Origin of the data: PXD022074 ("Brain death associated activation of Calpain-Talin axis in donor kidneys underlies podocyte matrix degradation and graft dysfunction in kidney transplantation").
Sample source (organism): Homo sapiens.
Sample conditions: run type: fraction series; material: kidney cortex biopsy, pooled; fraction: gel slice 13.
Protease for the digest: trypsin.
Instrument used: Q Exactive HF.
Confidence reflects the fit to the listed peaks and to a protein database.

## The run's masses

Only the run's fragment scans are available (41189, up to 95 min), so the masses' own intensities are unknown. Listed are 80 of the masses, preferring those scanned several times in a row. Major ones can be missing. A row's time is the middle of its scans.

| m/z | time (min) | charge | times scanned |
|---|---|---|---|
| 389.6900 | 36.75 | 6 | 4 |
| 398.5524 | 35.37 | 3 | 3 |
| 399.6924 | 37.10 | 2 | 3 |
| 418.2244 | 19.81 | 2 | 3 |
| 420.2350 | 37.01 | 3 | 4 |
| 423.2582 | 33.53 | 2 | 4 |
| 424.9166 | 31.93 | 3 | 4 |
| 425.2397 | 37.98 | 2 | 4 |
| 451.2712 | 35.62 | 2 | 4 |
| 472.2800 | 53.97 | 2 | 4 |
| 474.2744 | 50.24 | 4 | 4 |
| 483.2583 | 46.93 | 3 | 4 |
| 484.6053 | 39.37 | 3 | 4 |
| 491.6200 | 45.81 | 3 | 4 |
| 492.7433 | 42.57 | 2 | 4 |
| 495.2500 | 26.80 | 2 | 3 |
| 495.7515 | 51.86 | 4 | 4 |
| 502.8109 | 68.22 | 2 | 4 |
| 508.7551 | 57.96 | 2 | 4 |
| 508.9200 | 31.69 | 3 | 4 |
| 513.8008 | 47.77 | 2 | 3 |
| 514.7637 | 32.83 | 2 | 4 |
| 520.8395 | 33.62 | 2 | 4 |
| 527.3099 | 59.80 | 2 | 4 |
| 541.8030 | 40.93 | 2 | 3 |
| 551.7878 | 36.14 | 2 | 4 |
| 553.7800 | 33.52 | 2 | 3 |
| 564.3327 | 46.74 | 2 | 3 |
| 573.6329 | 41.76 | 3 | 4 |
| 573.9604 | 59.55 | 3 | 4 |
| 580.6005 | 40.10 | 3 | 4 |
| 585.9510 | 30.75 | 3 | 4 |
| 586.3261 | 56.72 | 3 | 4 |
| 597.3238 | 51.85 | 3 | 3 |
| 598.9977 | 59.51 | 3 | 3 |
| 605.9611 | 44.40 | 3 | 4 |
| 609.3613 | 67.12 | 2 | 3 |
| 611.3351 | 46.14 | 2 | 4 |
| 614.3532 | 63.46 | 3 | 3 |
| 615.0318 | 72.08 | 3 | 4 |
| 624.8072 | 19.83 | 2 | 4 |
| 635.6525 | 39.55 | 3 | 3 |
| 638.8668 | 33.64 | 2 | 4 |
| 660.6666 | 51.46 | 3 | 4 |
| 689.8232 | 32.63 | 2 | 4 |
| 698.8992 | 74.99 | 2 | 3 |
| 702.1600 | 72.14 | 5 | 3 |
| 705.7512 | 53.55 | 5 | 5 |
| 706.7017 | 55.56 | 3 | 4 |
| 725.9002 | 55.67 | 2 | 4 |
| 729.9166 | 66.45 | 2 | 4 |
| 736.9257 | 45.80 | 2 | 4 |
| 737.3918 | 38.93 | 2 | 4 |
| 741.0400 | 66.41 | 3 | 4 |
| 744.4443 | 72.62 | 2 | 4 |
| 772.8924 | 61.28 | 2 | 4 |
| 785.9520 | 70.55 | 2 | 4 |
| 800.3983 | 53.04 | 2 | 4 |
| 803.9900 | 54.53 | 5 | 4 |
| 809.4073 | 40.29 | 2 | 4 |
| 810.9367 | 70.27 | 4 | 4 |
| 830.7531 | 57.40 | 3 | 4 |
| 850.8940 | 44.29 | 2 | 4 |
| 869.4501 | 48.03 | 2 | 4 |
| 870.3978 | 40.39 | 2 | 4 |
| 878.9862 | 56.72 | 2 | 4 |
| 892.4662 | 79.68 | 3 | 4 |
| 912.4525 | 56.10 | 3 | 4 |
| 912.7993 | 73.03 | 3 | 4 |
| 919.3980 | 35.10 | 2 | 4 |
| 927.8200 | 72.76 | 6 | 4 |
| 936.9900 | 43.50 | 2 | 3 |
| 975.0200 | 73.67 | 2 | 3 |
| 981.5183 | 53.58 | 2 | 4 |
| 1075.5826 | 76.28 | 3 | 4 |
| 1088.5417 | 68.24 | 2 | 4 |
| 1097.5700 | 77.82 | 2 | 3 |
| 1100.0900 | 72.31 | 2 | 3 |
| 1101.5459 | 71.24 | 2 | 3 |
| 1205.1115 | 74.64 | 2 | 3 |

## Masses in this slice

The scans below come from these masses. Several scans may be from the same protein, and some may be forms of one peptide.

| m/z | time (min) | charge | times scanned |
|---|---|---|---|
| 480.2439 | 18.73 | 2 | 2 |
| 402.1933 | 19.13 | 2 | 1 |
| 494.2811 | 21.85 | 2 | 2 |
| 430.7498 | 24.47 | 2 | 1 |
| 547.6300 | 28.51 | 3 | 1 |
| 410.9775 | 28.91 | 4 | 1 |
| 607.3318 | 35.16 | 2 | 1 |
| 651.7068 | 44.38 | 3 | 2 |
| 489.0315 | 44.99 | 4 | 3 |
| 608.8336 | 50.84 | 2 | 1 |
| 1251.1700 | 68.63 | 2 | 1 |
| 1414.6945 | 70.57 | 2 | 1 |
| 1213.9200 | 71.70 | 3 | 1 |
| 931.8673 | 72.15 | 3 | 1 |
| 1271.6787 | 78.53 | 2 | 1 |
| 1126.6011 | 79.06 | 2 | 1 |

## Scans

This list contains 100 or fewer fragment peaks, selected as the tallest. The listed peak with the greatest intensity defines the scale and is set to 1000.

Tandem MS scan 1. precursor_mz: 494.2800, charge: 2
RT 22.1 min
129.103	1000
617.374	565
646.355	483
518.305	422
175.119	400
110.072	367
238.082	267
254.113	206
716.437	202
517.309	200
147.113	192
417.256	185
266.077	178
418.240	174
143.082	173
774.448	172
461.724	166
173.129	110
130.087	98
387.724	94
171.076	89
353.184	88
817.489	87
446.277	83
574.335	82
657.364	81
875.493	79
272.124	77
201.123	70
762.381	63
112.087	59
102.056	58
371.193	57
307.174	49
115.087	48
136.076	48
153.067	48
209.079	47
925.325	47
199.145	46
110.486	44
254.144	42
Assignment: (ac)-GATVVTGGKR
How sure: medium, 75%
What each peak is: 175.119 y1, 417.256 y4, 518.305 y5, 617.374 y6, 716.437 y7, 817.489 y8, 171.076 b2, 272.124 b3, 371.193 b4, 153.067 b2-H2O, 254.113 b3-H2O, 353.184 b4-H2O, 143.082 a2, 112.087 imm(R-NH3)

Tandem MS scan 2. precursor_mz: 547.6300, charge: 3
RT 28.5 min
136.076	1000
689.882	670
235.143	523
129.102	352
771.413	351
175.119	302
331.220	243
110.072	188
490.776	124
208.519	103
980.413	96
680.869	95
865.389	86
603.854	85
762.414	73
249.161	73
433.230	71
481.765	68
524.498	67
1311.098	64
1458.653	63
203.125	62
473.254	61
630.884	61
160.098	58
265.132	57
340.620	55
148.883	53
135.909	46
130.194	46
Assignment: VYGDIIHTPAKDRR
How sure: fairly high, 90%
What each peak is: 175.119 y1, 331.220 y2, 490.776 y8(2+), 603.854 y10(2+), 689.882 y12(2+), 771.413 y13(2+), 481.765 y8-H2O(2+), 762.414 y13-H2O(2+), 235.143 a2, 110.072 imm(H), 136.076 imm(Y)

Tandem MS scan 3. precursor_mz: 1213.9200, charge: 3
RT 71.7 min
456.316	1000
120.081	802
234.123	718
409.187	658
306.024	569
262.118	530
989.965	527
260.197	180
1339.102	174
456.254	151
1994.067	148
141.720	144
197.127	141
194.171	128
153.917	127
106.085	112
Assignment: NFFEPTLLC(cam)N(deam)VTQDM(ox)LC(cam)THEETFGPLAPVIK with an M+1 precursor
How sure: very low, 25%
Next best: NFFEPTLLC(cam)NVTQDM(ox)LC(cam)THEETFGPLAPVIK with an M+2 precursor, very low, 25%; NFFEPTLLC(cam)NVTQ(deam)DM(ox)LC(cam)THEETFGPLAPVIK with an M+1 precursor, very low, 5%
Deamidation and a 13C precursor both add about 1 Da.
What each peak is, taking the likeliest candidate: 260.197 y2, 456.316 y4, 1339.102 y23(2+), 262.118 b2, 409.187 b3, 234.123 a2, 197.127 int. PV, 120.081 imm(F)

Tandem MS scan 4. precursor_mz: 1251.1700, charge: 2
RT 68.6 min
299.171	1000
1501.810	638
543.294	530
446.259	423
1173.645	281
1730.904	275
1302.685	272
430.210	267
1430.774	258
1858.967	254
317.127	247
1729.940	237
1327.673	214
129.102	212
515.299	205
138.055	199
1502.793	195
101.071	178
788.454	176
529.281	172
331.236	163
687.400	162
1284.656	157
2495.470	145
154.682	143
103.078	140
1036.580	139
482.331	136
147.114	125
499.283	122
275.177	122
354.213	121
Assignment: LGQMLVEDIAKEGSQLTLQDLAK with an M+1 precursor
How sure: high, 99%
What each peak is: 147.114 y1, 331.236 y3, 446.259 y4, 687.400 y6, 788.454 y7, 1173.645 y11, 1302.685 y12, 1430.774 y13, 1501.810 y14, 1729.940 y16, 1858.967 y17, 299.171 b3, 430.210 b4, 543.294 b5, 1327.673 b12, 129.102 y1-H2O, 1284.656 y12-H2O, 515.299 a5, 317.127 int. GQM, 101.071 imm(Q)

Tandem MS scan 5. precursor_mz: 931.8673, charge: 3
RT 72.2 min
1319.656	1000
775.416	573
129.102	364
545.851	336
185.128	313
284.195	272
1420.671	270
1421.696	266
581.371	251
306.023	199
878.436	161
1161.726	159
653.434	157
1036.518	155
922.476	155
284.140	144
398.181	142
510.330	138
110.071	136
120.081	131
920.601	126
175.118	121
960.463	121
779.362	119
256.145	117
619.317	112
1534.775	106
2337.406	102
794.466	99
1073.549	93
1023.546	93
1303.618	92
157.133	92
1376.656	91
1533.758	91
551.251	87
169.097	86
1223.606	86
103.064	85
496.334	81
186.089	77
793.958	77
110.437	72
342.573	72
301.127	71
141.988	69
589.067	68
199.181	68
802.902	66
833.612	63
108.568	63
Assignment: ALVLKQPIGVAAVITPWNFPSAMITR
How sure: fairly high, 90%
What each peak is: 175.118 y1, 775.416 y7, 922.476 y8, 1036.518 y9, 1319.656 y11, 185.128 b2, 284.195 b3, 653.434 b6, 920.601 b9, 510.330 b10(2+), 545.851 b11(2+), 1161.726 b12, 581.371 b12(2+), 157.133 a2, 256.145 int. PW-CO, 284.140 int. PW, 301.127 int. WN, 398.181 int. PWN, 120.081 imm(F)

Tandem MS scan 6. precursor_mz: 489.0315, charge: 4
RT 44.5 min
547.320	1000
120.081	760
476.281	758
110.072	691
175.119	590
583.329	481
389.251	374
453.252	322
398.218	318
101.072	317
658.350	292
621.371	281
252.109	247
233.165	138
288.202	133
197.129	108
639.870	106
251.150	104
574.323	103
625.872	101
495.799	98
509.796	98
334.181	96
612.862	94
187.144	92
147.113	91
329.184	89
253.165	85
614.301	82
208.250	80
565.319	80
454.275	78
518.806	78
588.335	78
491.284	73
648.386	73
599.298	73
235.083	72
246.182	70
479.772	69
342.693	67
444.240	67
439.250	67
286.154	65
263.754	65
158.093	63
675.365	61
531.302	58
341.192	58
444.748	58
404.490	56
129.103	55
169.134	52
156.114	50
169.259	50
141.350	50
Assignment: FLHNSILRPSLQASTLR
How sure: high, 99%
What each peak is: 175.119 y1, 288.202 y2, 389.251 y3, 476.281 y4, 547.320 y5, 621.371 y11(2+), 398.218 b3, 599.298 b5, 491.284 b8(2+), 583.329 b10(2+), 639.870 b11(2+), 158.093 y1-NH3, 658.350 y6-NH3, 329.184 y6-H2O(2+), 612.862 y11-NH3(2+), 531.302 b9-NH3(2+), 574.323 b10-H2O(2+), 233.165 a2, 251.150 int. LH, 252.109 int. HN, 341.192 int. RPS, 454.275 int. LRPS, 101.072 imm(Q), 110.072 imm(H), 120.081 imm(F)

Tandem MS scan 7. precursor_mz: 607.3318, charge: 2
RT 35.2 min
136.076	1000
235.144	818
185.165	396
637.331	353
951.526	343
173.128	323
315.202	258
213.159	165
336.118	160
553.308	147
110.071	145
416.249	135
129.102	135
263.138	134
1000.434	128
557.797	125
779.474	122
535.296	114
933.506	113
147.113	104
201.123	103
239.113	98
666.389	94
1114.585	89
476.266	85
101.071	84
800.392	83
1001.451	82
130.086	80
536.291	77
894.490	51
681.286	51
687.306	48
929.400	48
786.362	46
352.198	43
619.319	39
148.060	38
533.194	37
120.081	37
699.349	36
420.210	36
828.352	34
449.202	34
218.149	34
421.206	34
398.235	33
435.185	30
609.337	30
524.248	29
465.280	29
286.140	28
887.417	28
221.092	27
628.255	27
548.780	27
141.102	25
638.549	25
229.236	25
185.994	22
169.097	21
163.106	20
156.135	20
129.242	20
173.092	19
Assignment: VYGDIIHTPAK
How sure: high, 99%
What each peak is: 147.113 y1, 218.149 y2, 315.202 y3, 416.249 y4, 553.308 y5, 666.389 y6, 779.474 y7, 951.526 y9, 476.266 y9(2+), 1114.585 y10, 557.797 y10(2+), 263.138 b2, 435.185 b4, 129.102 y1-H2O, 130.086 y1-NH3, 201.123 y2-NH3, 398.235 y4-H2O, 535.296 y5-H2O, 933.506 y9-H2O, 235.144 a2, 141.102 int. PA-CO, 169.097 int. PA, 221.092 int. YG, 239.113 int. HT, 286.140 int. GDI, 336.118 int. YGD, 352.198 int. IHT, 449.202 int. YGDI, 465.280 int. IIHT, 110.071 imm(H), 136.076 imm(Y)
Likely also present: VIATFTC(cam)SGEK [z=2] - 213.159 b2, 420.210 y4, 681.286 y6, 828.352 y7, 929.400 y8, 1000.434 y9

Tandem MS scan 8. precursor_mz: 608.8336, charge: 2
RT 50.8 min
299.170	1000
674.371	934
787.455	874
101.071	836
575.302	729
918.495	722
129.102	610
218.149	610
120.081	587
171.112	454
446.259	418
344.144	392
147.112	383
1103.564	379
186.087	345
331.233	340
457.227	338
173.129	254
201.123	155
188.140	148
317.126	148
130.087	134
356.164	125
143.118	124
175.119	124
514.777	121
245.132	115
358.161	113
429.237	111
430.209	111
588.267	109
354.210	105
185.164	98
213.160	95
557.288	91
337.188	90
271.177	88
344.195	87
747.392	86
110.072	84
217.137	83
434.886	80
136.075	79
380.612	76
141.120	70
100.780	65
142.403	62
Assignment: LGQMLVEDIAK
How sure: high, 99%
What each peak is: 147.112 y1, 218.149 y2, 331.233 y3, 446.259 y4, 575.302 y5, 674.371 y6, 787.455 y7, 918.495 y8, 1103.564 y10, 171.112 b2, 299.170 b3, 430.209 b4, 129.102 y1-H2O, 130.087 y1-NH3, 201.123 y2-NH3, 429.237 y4-NH3, 557.288 y5-H2O, 514.777 y9-H2O(2+), 143.118 a2, 271.177 a3, 185.164 int. LV-CO, 186.087 int. GQ, 213.160 int. LV, 217.137 int. ML-CO, 245.132 int. ML, 317.126 int. GQM, 344.144 int. VED, 358.161 int. EDI, 457.227 int. LVED, 101.071 imm(Q)

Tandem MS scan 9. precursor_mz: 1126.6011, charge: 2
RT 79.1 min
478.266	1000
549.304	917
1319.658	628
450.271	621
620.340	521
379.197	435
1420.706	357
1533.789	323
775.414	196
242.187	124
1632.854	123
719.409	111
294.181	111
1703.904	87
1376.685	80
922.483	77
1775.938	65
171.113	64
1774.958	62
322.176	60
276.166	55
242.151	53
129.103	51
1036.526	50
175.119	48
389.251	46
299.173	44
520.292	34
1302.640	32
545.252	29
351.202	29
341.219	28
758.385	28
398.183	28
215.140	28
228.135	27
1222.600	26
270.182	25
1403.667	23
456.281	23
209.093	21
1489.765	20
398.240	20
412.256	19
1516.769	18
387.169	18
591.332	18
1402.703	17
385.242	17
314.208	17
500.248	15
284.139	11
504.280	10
Compared with scan 5, the neutral mass is about 541.39 Da lighter. Shared peaks include scan 5's y1, y7, y8, y9 and y11. Shifted by that mass: that scan's b12 to 620.340 (b7 here).
Assignment: (pyro)-QPIGVAAVITPWNFPSAMITR
How sure: high, 99%
What each peak is: 175.119 y1, 276.166 y2, 389.251 y3, 520.292 y4, 591.332 y5, 775.414 y7, 922.483 y8, 1036.526 y9, 1222.600 y10, 1319.658 y11, 1420.706 y12, 1533.789 y13, 1632.854 y14, 1703.904 y15, 209.093 b2, 322.176 b3, 379.197 b4, 478.266 b5, 549.304 b6, 620.340 b7, 719.409 b8, 758.385 y7-NH3, 1302.640 y11-NH3, 1402.703 y12-H2O, 1403.667 y12-NH3, 1516.769 y13-NH3, 294.181 a3, 351.202 a4, 450.271 a5, 171.113 int. IG, 215.140 int. IT, 228.135 int. GVA, 242.151 int. VAA, 270.182 int. IGV, 284.139 int. PW, 299.173 int. GVAA, 314.208 int. VIT, 341.219 int. IGVA, 385.242 int. AVIT, 387.169 int. PSAM, 398.183 int. PWN, 545.252 int. PWNF

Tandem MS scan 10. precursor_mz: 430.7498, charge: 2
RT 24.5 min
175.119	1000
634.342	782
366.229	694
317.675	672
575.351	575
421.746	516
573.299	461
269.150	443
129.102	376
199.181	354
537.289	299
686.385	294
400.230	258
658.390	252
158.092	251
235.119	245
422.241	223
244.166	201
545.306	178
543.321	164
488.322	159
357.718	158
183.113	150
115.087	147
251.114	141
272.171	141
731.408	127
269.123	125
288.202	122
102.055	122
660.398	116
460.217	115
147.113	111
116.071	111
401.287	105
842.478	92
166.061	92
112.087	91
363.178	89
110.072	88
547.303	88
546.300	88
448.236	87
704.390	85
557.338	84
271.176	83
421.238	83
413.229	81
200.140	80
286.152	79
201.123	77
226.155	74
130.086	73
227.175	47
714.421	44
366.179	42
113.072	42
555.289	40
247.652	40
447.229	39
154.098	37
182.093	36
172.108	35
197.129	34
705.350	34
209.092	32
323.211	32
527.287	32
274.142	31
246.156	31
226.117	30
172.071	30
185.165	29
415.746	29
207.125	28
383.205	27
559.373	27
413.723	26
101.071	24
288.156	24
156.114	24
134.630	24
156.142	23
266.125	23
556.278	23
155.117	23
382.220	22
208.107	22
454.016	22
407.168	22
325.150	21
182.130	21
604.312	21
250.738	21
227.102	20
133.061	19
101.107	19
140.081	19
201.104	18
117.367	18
Assignment: ERSSLLR
How sure: high, 99%
What each peak is: 175.119 y1, 288.202 y2, 401.287 y3, 488.322 y4, 575.351 y5, 366.229 y6(2+), 286.152 b2, 460.217 b4, 573.299 b5, 686.385 b6, 158.092 y1-NH3, 271.176 y2-NH3, 557.338 y5-H2O, 714.421 y6-NH3, 357.718 y6-NH3(2+), 269.123 b2-NH3, 555.289 b5-H2O, 556.278 b5-NH3, 102.055 a1, 545.306 a5, 658.390 a6, 421.746 precursor-H2O(2+), 422.241 precursor-NH3(2+), 183.113 int. SL-H2O, 199.181 int. LL-CO, 201.123 int. SL, 227.175 int. LL, 288.156 int. SSL, 112.087 imm(R-NH3)

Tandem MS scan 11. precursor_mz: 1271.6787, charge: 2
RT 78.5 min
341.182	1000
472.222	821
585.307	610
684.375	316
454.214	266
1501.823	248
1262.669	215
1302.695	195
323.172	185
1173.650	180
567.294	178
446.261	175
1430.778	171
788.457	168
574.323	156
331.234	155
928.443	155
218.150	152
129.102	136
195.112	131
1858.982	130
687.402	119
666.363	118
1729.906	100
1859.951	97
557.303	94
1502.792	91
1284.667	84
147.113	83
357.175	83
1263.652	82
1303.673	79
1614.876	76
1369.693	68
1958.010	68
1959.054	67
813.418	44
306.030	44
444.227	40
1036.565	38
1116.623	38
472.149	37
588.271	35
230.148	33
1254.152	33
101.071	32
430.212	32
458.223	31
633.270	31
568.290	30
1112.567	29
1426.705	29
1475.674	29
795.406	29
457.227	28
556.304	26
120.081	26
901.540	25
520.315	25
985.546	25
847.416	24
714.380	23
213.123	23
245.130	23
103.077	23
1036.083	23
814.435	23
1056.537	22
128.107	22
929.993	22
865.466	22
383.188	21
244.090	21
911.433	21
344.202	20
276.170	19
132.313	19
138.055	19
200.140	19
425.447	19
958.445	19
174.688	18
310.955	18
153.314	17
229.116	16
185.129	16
Against scan 8, this peptide measures about 1325.69 Da heavier. Shared peaks include scan 8's y1, y2, y3 and y4.
Assignment: (ac)-LGQMLVEDIAKEGSQLTLQDLAK
How sure: fairly high, 90%
What each peak is: 147.113 y1, 218.150 y2, 331.234 y3, 446.261 y4, 574.323 y5, 687.402 y6, 788.457 y7, 901.540 y8, 1116.623 y10, 1173.650 y11, 1302.695 y12, 1430.778 y13, 1501.823 y14, 1729.906 y16, 865.466 y16(2+), 1858.982 y17, 929.993 y17(2+), 1958.010 y18, 1036.083 y19(2+), 213.123 b2, 341.182 b3, 472.222 b4, 585.307 b5, 684.375 b6, 813.418 b7, 928.443 b8, 1112.567 b10, 1369.693 b12, 1426.705 b13, 129.102 y1-H2O, 200.140 y2-H2O, 556.304 y5-H2O, 557.303 y5-NH3, 1284.667 y12-H2O, 195.112 b2-H2O, 323.172 b3-H2O, 454.214 b4-H2O, 567.294 b5-H2O, 568.290 b5-NH3, 666.363 b6-H2O, 795.406 b7-H2O, 911.433 b8-NH3, 128.107 a1, 185.129 a2, 444.227 a4, 1262.669 precursor-H2O(2+), 229.116 int. VE, 245.130 int. ML, 344.202 int. MLV, 357.175 int. LQD, 430.212 int. GQML, 457.227 int. LVED, 458.223 int. TLQD, 101.071 imm(Q)

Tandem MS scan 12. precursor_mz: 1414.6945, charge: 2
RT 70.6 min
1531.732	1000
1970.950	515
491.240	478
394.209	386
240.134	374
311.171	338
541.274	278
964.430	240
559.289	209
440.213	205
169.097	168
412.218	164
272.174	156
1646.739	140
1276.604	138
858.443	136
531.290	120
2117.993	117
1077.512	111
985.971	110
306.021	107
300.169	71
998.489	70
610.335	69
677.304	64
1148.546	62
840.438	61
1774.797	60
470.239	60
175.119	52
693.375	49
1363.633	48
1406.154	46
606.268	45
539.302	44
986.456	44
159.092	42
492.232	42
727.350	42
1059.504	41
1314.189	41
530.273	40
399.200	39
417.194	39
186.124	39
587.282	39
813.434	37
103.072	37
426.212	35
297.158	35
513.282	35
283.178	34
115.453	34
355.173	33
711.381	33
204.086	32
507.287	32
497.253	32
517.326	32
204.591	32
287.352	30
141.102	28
Assignment: WLPAAATFPVQDPASGAALGMVADC(cam)GVR
How sure: high, 99%
What each peak is: 175.119 y1, 491.240 y4, 606.268 y5, 677.304 y6, 964.430 y9, 1077.512 y10, 1148.546 y11, 1276.604 y13, 1363.633 y14, 1531.732 y16, 1646.739 y17, 1774.797 y18, 1970.950 y20, 985.971 y20(2+), 2117.993 y21, 1059.504 y21(2+), 300.169 b2, 539.302 b5, 610.335 b6, 711.381 b7, 858.443 b8, 693.375 b7-H2O, 840.438 b8-H2O, 272.174 a2, 141.102 int. PA-CO, 169.097 int. PA, 240.134 int. PAA, 311.171 int. PAAA, 412.218 int. PAAAT, 440.213 int. PVQD, 559.289 int. PAAATF, 159.092 imm(W)

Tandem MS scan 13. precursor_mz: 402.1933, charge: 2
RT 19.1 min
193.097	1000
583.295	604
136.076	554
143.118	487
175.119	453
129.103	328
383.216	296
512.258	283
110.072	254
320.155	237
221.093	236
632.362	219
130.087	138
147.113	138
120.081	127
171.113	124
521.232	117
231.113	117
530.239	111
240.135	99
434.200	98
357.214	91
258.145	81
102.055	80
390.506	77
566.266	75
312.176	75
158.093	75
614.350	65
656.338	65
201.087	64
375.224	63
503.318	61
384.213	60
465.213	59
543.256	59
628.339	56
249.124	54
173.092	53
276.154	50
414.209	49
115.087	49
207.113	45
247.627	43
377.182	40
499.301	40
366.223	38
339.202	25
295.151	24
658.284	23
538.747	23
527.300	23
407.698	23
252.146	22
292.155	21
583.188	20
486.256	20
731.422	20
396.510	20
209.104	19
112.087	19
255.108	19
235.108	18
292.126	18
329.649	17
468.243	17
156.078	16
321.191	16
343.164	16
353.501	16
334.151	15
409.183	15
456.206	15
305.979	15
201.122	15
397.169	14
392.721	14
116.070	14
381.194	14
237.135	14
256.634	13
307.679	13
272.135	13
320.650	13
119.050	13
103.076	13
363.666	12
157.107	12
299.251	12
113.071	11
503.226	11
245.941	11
Assignment: GYAEAHR
How sure: high, 99%
What each peak is: 175.119 y1, 312.176 y2, 383.216 y3, 512.258 y4, 256.634 y4(2+), 583.295 y5, 221.093 b2, 292.126 b3, 157.107 y1-H2O, 158.093 y1-NH3, 295.151 y2-NH3, 247.627 y4-H2O(2+), 566.266 y5-NH3, 193.097 a2, 173.092 int. AE-CO, 201.087 int. AE, 207.113 int. YA-CO, 209.104 int. AH, 235.108 int. YA, 409.183 int. AEAH, 102.055 imm(E), 110.072 imm(H), 112.087 imm(R-NH3), 136.076 imm(Y)

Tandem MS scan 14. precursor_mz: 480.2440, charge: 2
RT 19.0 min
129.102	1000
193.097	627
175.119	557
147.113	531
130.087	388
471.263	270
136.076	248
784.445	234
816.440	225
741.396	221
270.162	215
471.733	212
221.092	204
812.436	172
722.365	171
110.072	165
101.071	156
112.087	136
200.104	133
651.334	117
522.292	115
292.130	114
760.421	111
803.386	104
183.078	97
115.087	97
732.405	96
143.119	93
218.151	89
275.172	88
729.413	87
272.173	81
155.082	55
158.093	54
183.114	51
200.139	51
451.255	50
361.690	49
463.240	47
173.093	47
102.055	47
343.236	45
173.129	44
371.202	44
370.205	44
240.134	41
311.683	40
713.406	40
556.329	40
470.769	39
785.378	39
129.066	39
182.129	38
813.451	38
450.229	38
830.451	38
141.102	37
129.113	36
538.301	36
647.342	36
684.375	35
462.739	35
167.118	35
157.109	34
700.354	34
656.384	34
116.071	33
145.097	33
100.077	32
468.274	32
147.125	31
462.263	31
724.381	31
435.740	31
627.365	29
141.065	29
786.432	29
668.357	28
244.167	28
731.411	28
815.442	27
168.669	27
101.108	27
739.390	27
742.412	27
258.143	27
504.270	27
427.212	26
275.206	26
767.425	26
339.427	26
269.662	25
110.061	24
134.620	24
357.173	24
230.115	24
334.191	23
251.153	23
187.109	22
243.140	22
Relative to scan 13, the neutral mass is about 156.10 Da heavier. Shared peaks include scan 13's b2, b3 and y1. Shifted by that mass: scan 13's y2 to 468.274 (y3 here), y4 to 668.357 (y5 here), y5 to 739.390 (y6 here).
Assignment: GYAEAHRR
How sure: fairly high, 90%
What each peak is: 175.119 y1, 468.274 y3, 270.162 y4(2+), 668.357 y5, 739.390 y6, 370.205 y6(2+), 221.092 b2, 292.130 b3, 785.378 b7, 157.109 y1-H2O, 158.093 y1-NH3, 451.255 y3-NH3, 522.292 y4-NH3, 651.334 y5-NH3, 722.365 y6-NH3, 361.690 y6-NH3(2+), 193.097 a2, 471.733 precursor-NH3(2+), 102.055 imm(E), 110.072 imm(H), 112.087 imm(R-NH3), 129.113 imm(R), 136.076 imm(Y)

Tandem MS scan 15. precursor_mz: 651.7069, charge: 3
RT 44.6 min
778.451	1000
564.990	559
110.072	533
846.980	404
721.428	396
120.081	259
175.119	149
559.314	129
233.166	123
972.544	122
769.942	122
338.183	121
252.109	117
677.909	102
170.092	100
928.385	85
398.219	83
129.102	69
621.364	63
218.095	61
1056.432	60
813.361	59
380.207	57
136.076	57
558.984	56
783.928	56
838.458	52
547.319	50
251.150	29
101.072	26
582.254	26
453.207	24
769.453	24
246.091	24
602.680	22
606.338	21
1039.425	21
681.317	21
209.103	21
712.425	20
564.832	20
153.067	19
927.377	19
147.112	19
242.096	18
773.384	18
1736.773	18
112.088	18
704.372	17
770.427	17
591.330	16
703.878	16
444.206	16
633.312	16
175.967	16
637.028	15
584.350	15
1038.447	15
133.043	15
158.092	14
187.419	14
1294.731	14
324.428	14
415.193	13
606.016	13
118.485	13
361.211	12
Same neutral mass as scan 6, at another charge and at about the same time. Recurring here: scan 6's b3, y1, y5 and y11(2+).
Assignment: FLHNSILRPSLQASTLR
How sure: high, 99%
What each peak is: 175.119 y1, 547.319 y5, 972.544 y9, 564.832 y10(2+), 621.364 y11(2+), 677.909 y12(2+), 721.428 y13(2+), 778.451 y14(2+), 846.980 y15(2+), 564.990 y15(3+), 602.680 y16(3+), 398.219 b3, 158.092 y1-NH3, 712.425 y13-H2O(2+), 769.453 y14-H2O(2+), 769.942 y14-NH3(2+), 838.458 y15-NH3(2+), 380.207 b3-H2O, 233.166 a2, 251.150 int. LH, 252.109 int. HN, 101.072 imm(Q), 110.072 imm(H), 112.088 imm(R-NH3), 120.081 imm(F)

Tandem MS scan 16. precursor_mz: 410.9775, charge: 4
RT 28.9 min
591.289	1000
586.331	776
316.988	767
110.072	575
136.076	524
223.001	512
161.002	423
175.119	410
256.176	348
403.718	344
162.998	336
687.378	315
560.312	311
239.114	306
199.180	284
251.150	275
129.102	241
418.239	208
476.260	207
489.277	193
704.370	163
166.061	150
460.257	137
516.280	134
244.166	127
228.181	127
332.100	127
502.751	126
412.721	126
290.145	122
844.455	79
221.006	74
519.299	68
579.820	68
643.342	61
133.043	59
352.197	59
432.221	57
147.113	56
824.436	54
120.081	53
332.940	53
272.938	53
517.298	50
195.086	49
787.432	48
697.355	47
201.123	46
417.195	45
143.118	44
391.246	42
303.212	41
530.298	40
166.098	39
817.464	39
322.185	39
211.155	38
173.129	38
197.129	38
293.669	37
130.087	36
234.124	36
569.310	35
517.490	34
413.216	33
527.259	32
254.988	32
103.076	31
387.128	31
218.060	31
Assignment: RVYGDIIHTPAKDR
How sure: high, 99%
What each peak is: 175.119 y1, 290.145 y2, 418.239 y3, 489.277 y4, 586.331 y5, 293.669 y5(2+), 687.378 y6, 824.436 y7, 412.721 y7(2+), 256.176 b2, 476.260 b4, 591.289 b5, 704.370 b6, 817.464 b7, 569.310 y5-NH3, 403.718 y7-H2O(2+), 460.257 y8-H2O(2+), 517.298 y9-NH3(2+), 228.181 a2, 391.246 a3, 239.114 int. HT, 251.150 int. IH, 352.197 int. IHT, 110.072 imm(H), 136.076 imm(Y)

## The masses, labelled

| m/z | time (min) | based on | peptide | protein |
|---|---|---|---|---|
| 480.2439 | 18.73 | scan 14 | GYAEAHRR | GGT5 |
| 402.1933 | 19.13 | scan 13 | GYAEAHR | GGT5 |
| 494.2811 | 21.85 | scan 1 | (ac)-GATVVTGGKR (uncertain) | ALDH5A1, if the peptide is right |
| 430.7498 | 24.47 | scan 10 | ERSSLLR | ALDH5A1 |
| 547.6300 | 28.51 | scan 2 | VYGDIIHTPAKDRR | ALDH5A1 |
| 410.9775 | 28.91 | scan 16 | RVYGDIIHTPAKDR | ALDH5A1 |
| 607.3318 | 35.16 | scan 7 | VYGDIIHTPAK | ALDH5A1 |
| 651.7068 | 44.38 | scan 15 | FLHNSILRPSLQASTLR | GGT5 |
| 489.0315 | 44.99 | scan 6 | FLHNSILRPSLQASTLR | GGT5 |
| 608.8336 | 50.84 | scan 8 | LGQMLVEDIAK | GGT5 |
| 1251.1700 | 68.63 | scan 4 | LGQMLVEDIAKEGSQLTLQDLAK with an M+1 precursor | GGT5 |
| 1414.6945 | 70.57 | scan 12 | WLPAAATFPVQDPASGAALGMVADC(cam)GVR | ALDH5A1 |
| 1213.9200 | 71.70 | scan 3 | NFFEPTLLC(cam)N(deam)VTQDM(ox)LC(cam)THEETFGPLAPVIK with an M+1 precursor (only a guess) | ALDH5A1, if the peptide is right |
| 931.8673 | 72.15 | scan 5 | ALVLKQPIGVAAVITPWNFPSAMITR | ALDH5A1 |
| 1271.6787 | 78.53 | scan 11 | (ac)-LGQMLVEDIAKEGSQLTLQDLAK | GGT5 |
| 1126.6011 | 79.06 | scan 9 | (pyro)-QPIGVAAVITPWNFPSAMITR | ALDH5A1 |

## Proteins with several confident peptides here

- Scans 2, 5, 7, 9, 10, 12 and 16: 7 peptides of Succinate-semialdehyde dehydrogenase, mitochondrial (ALDH5A1, P51649). These scans cover residues 69-96, 119-125 and 173-213 of its 535 residues. Scans 1 and 3 may belong here too.
- Scans 4, 6, 8, 11, 13, 14 and 15: 5 peptides of Glutathione hydrolase 5 proenzyme (GGT5, P36269). These scans cover residues 146-153, 183-199 and 240-262 of its 586 residues.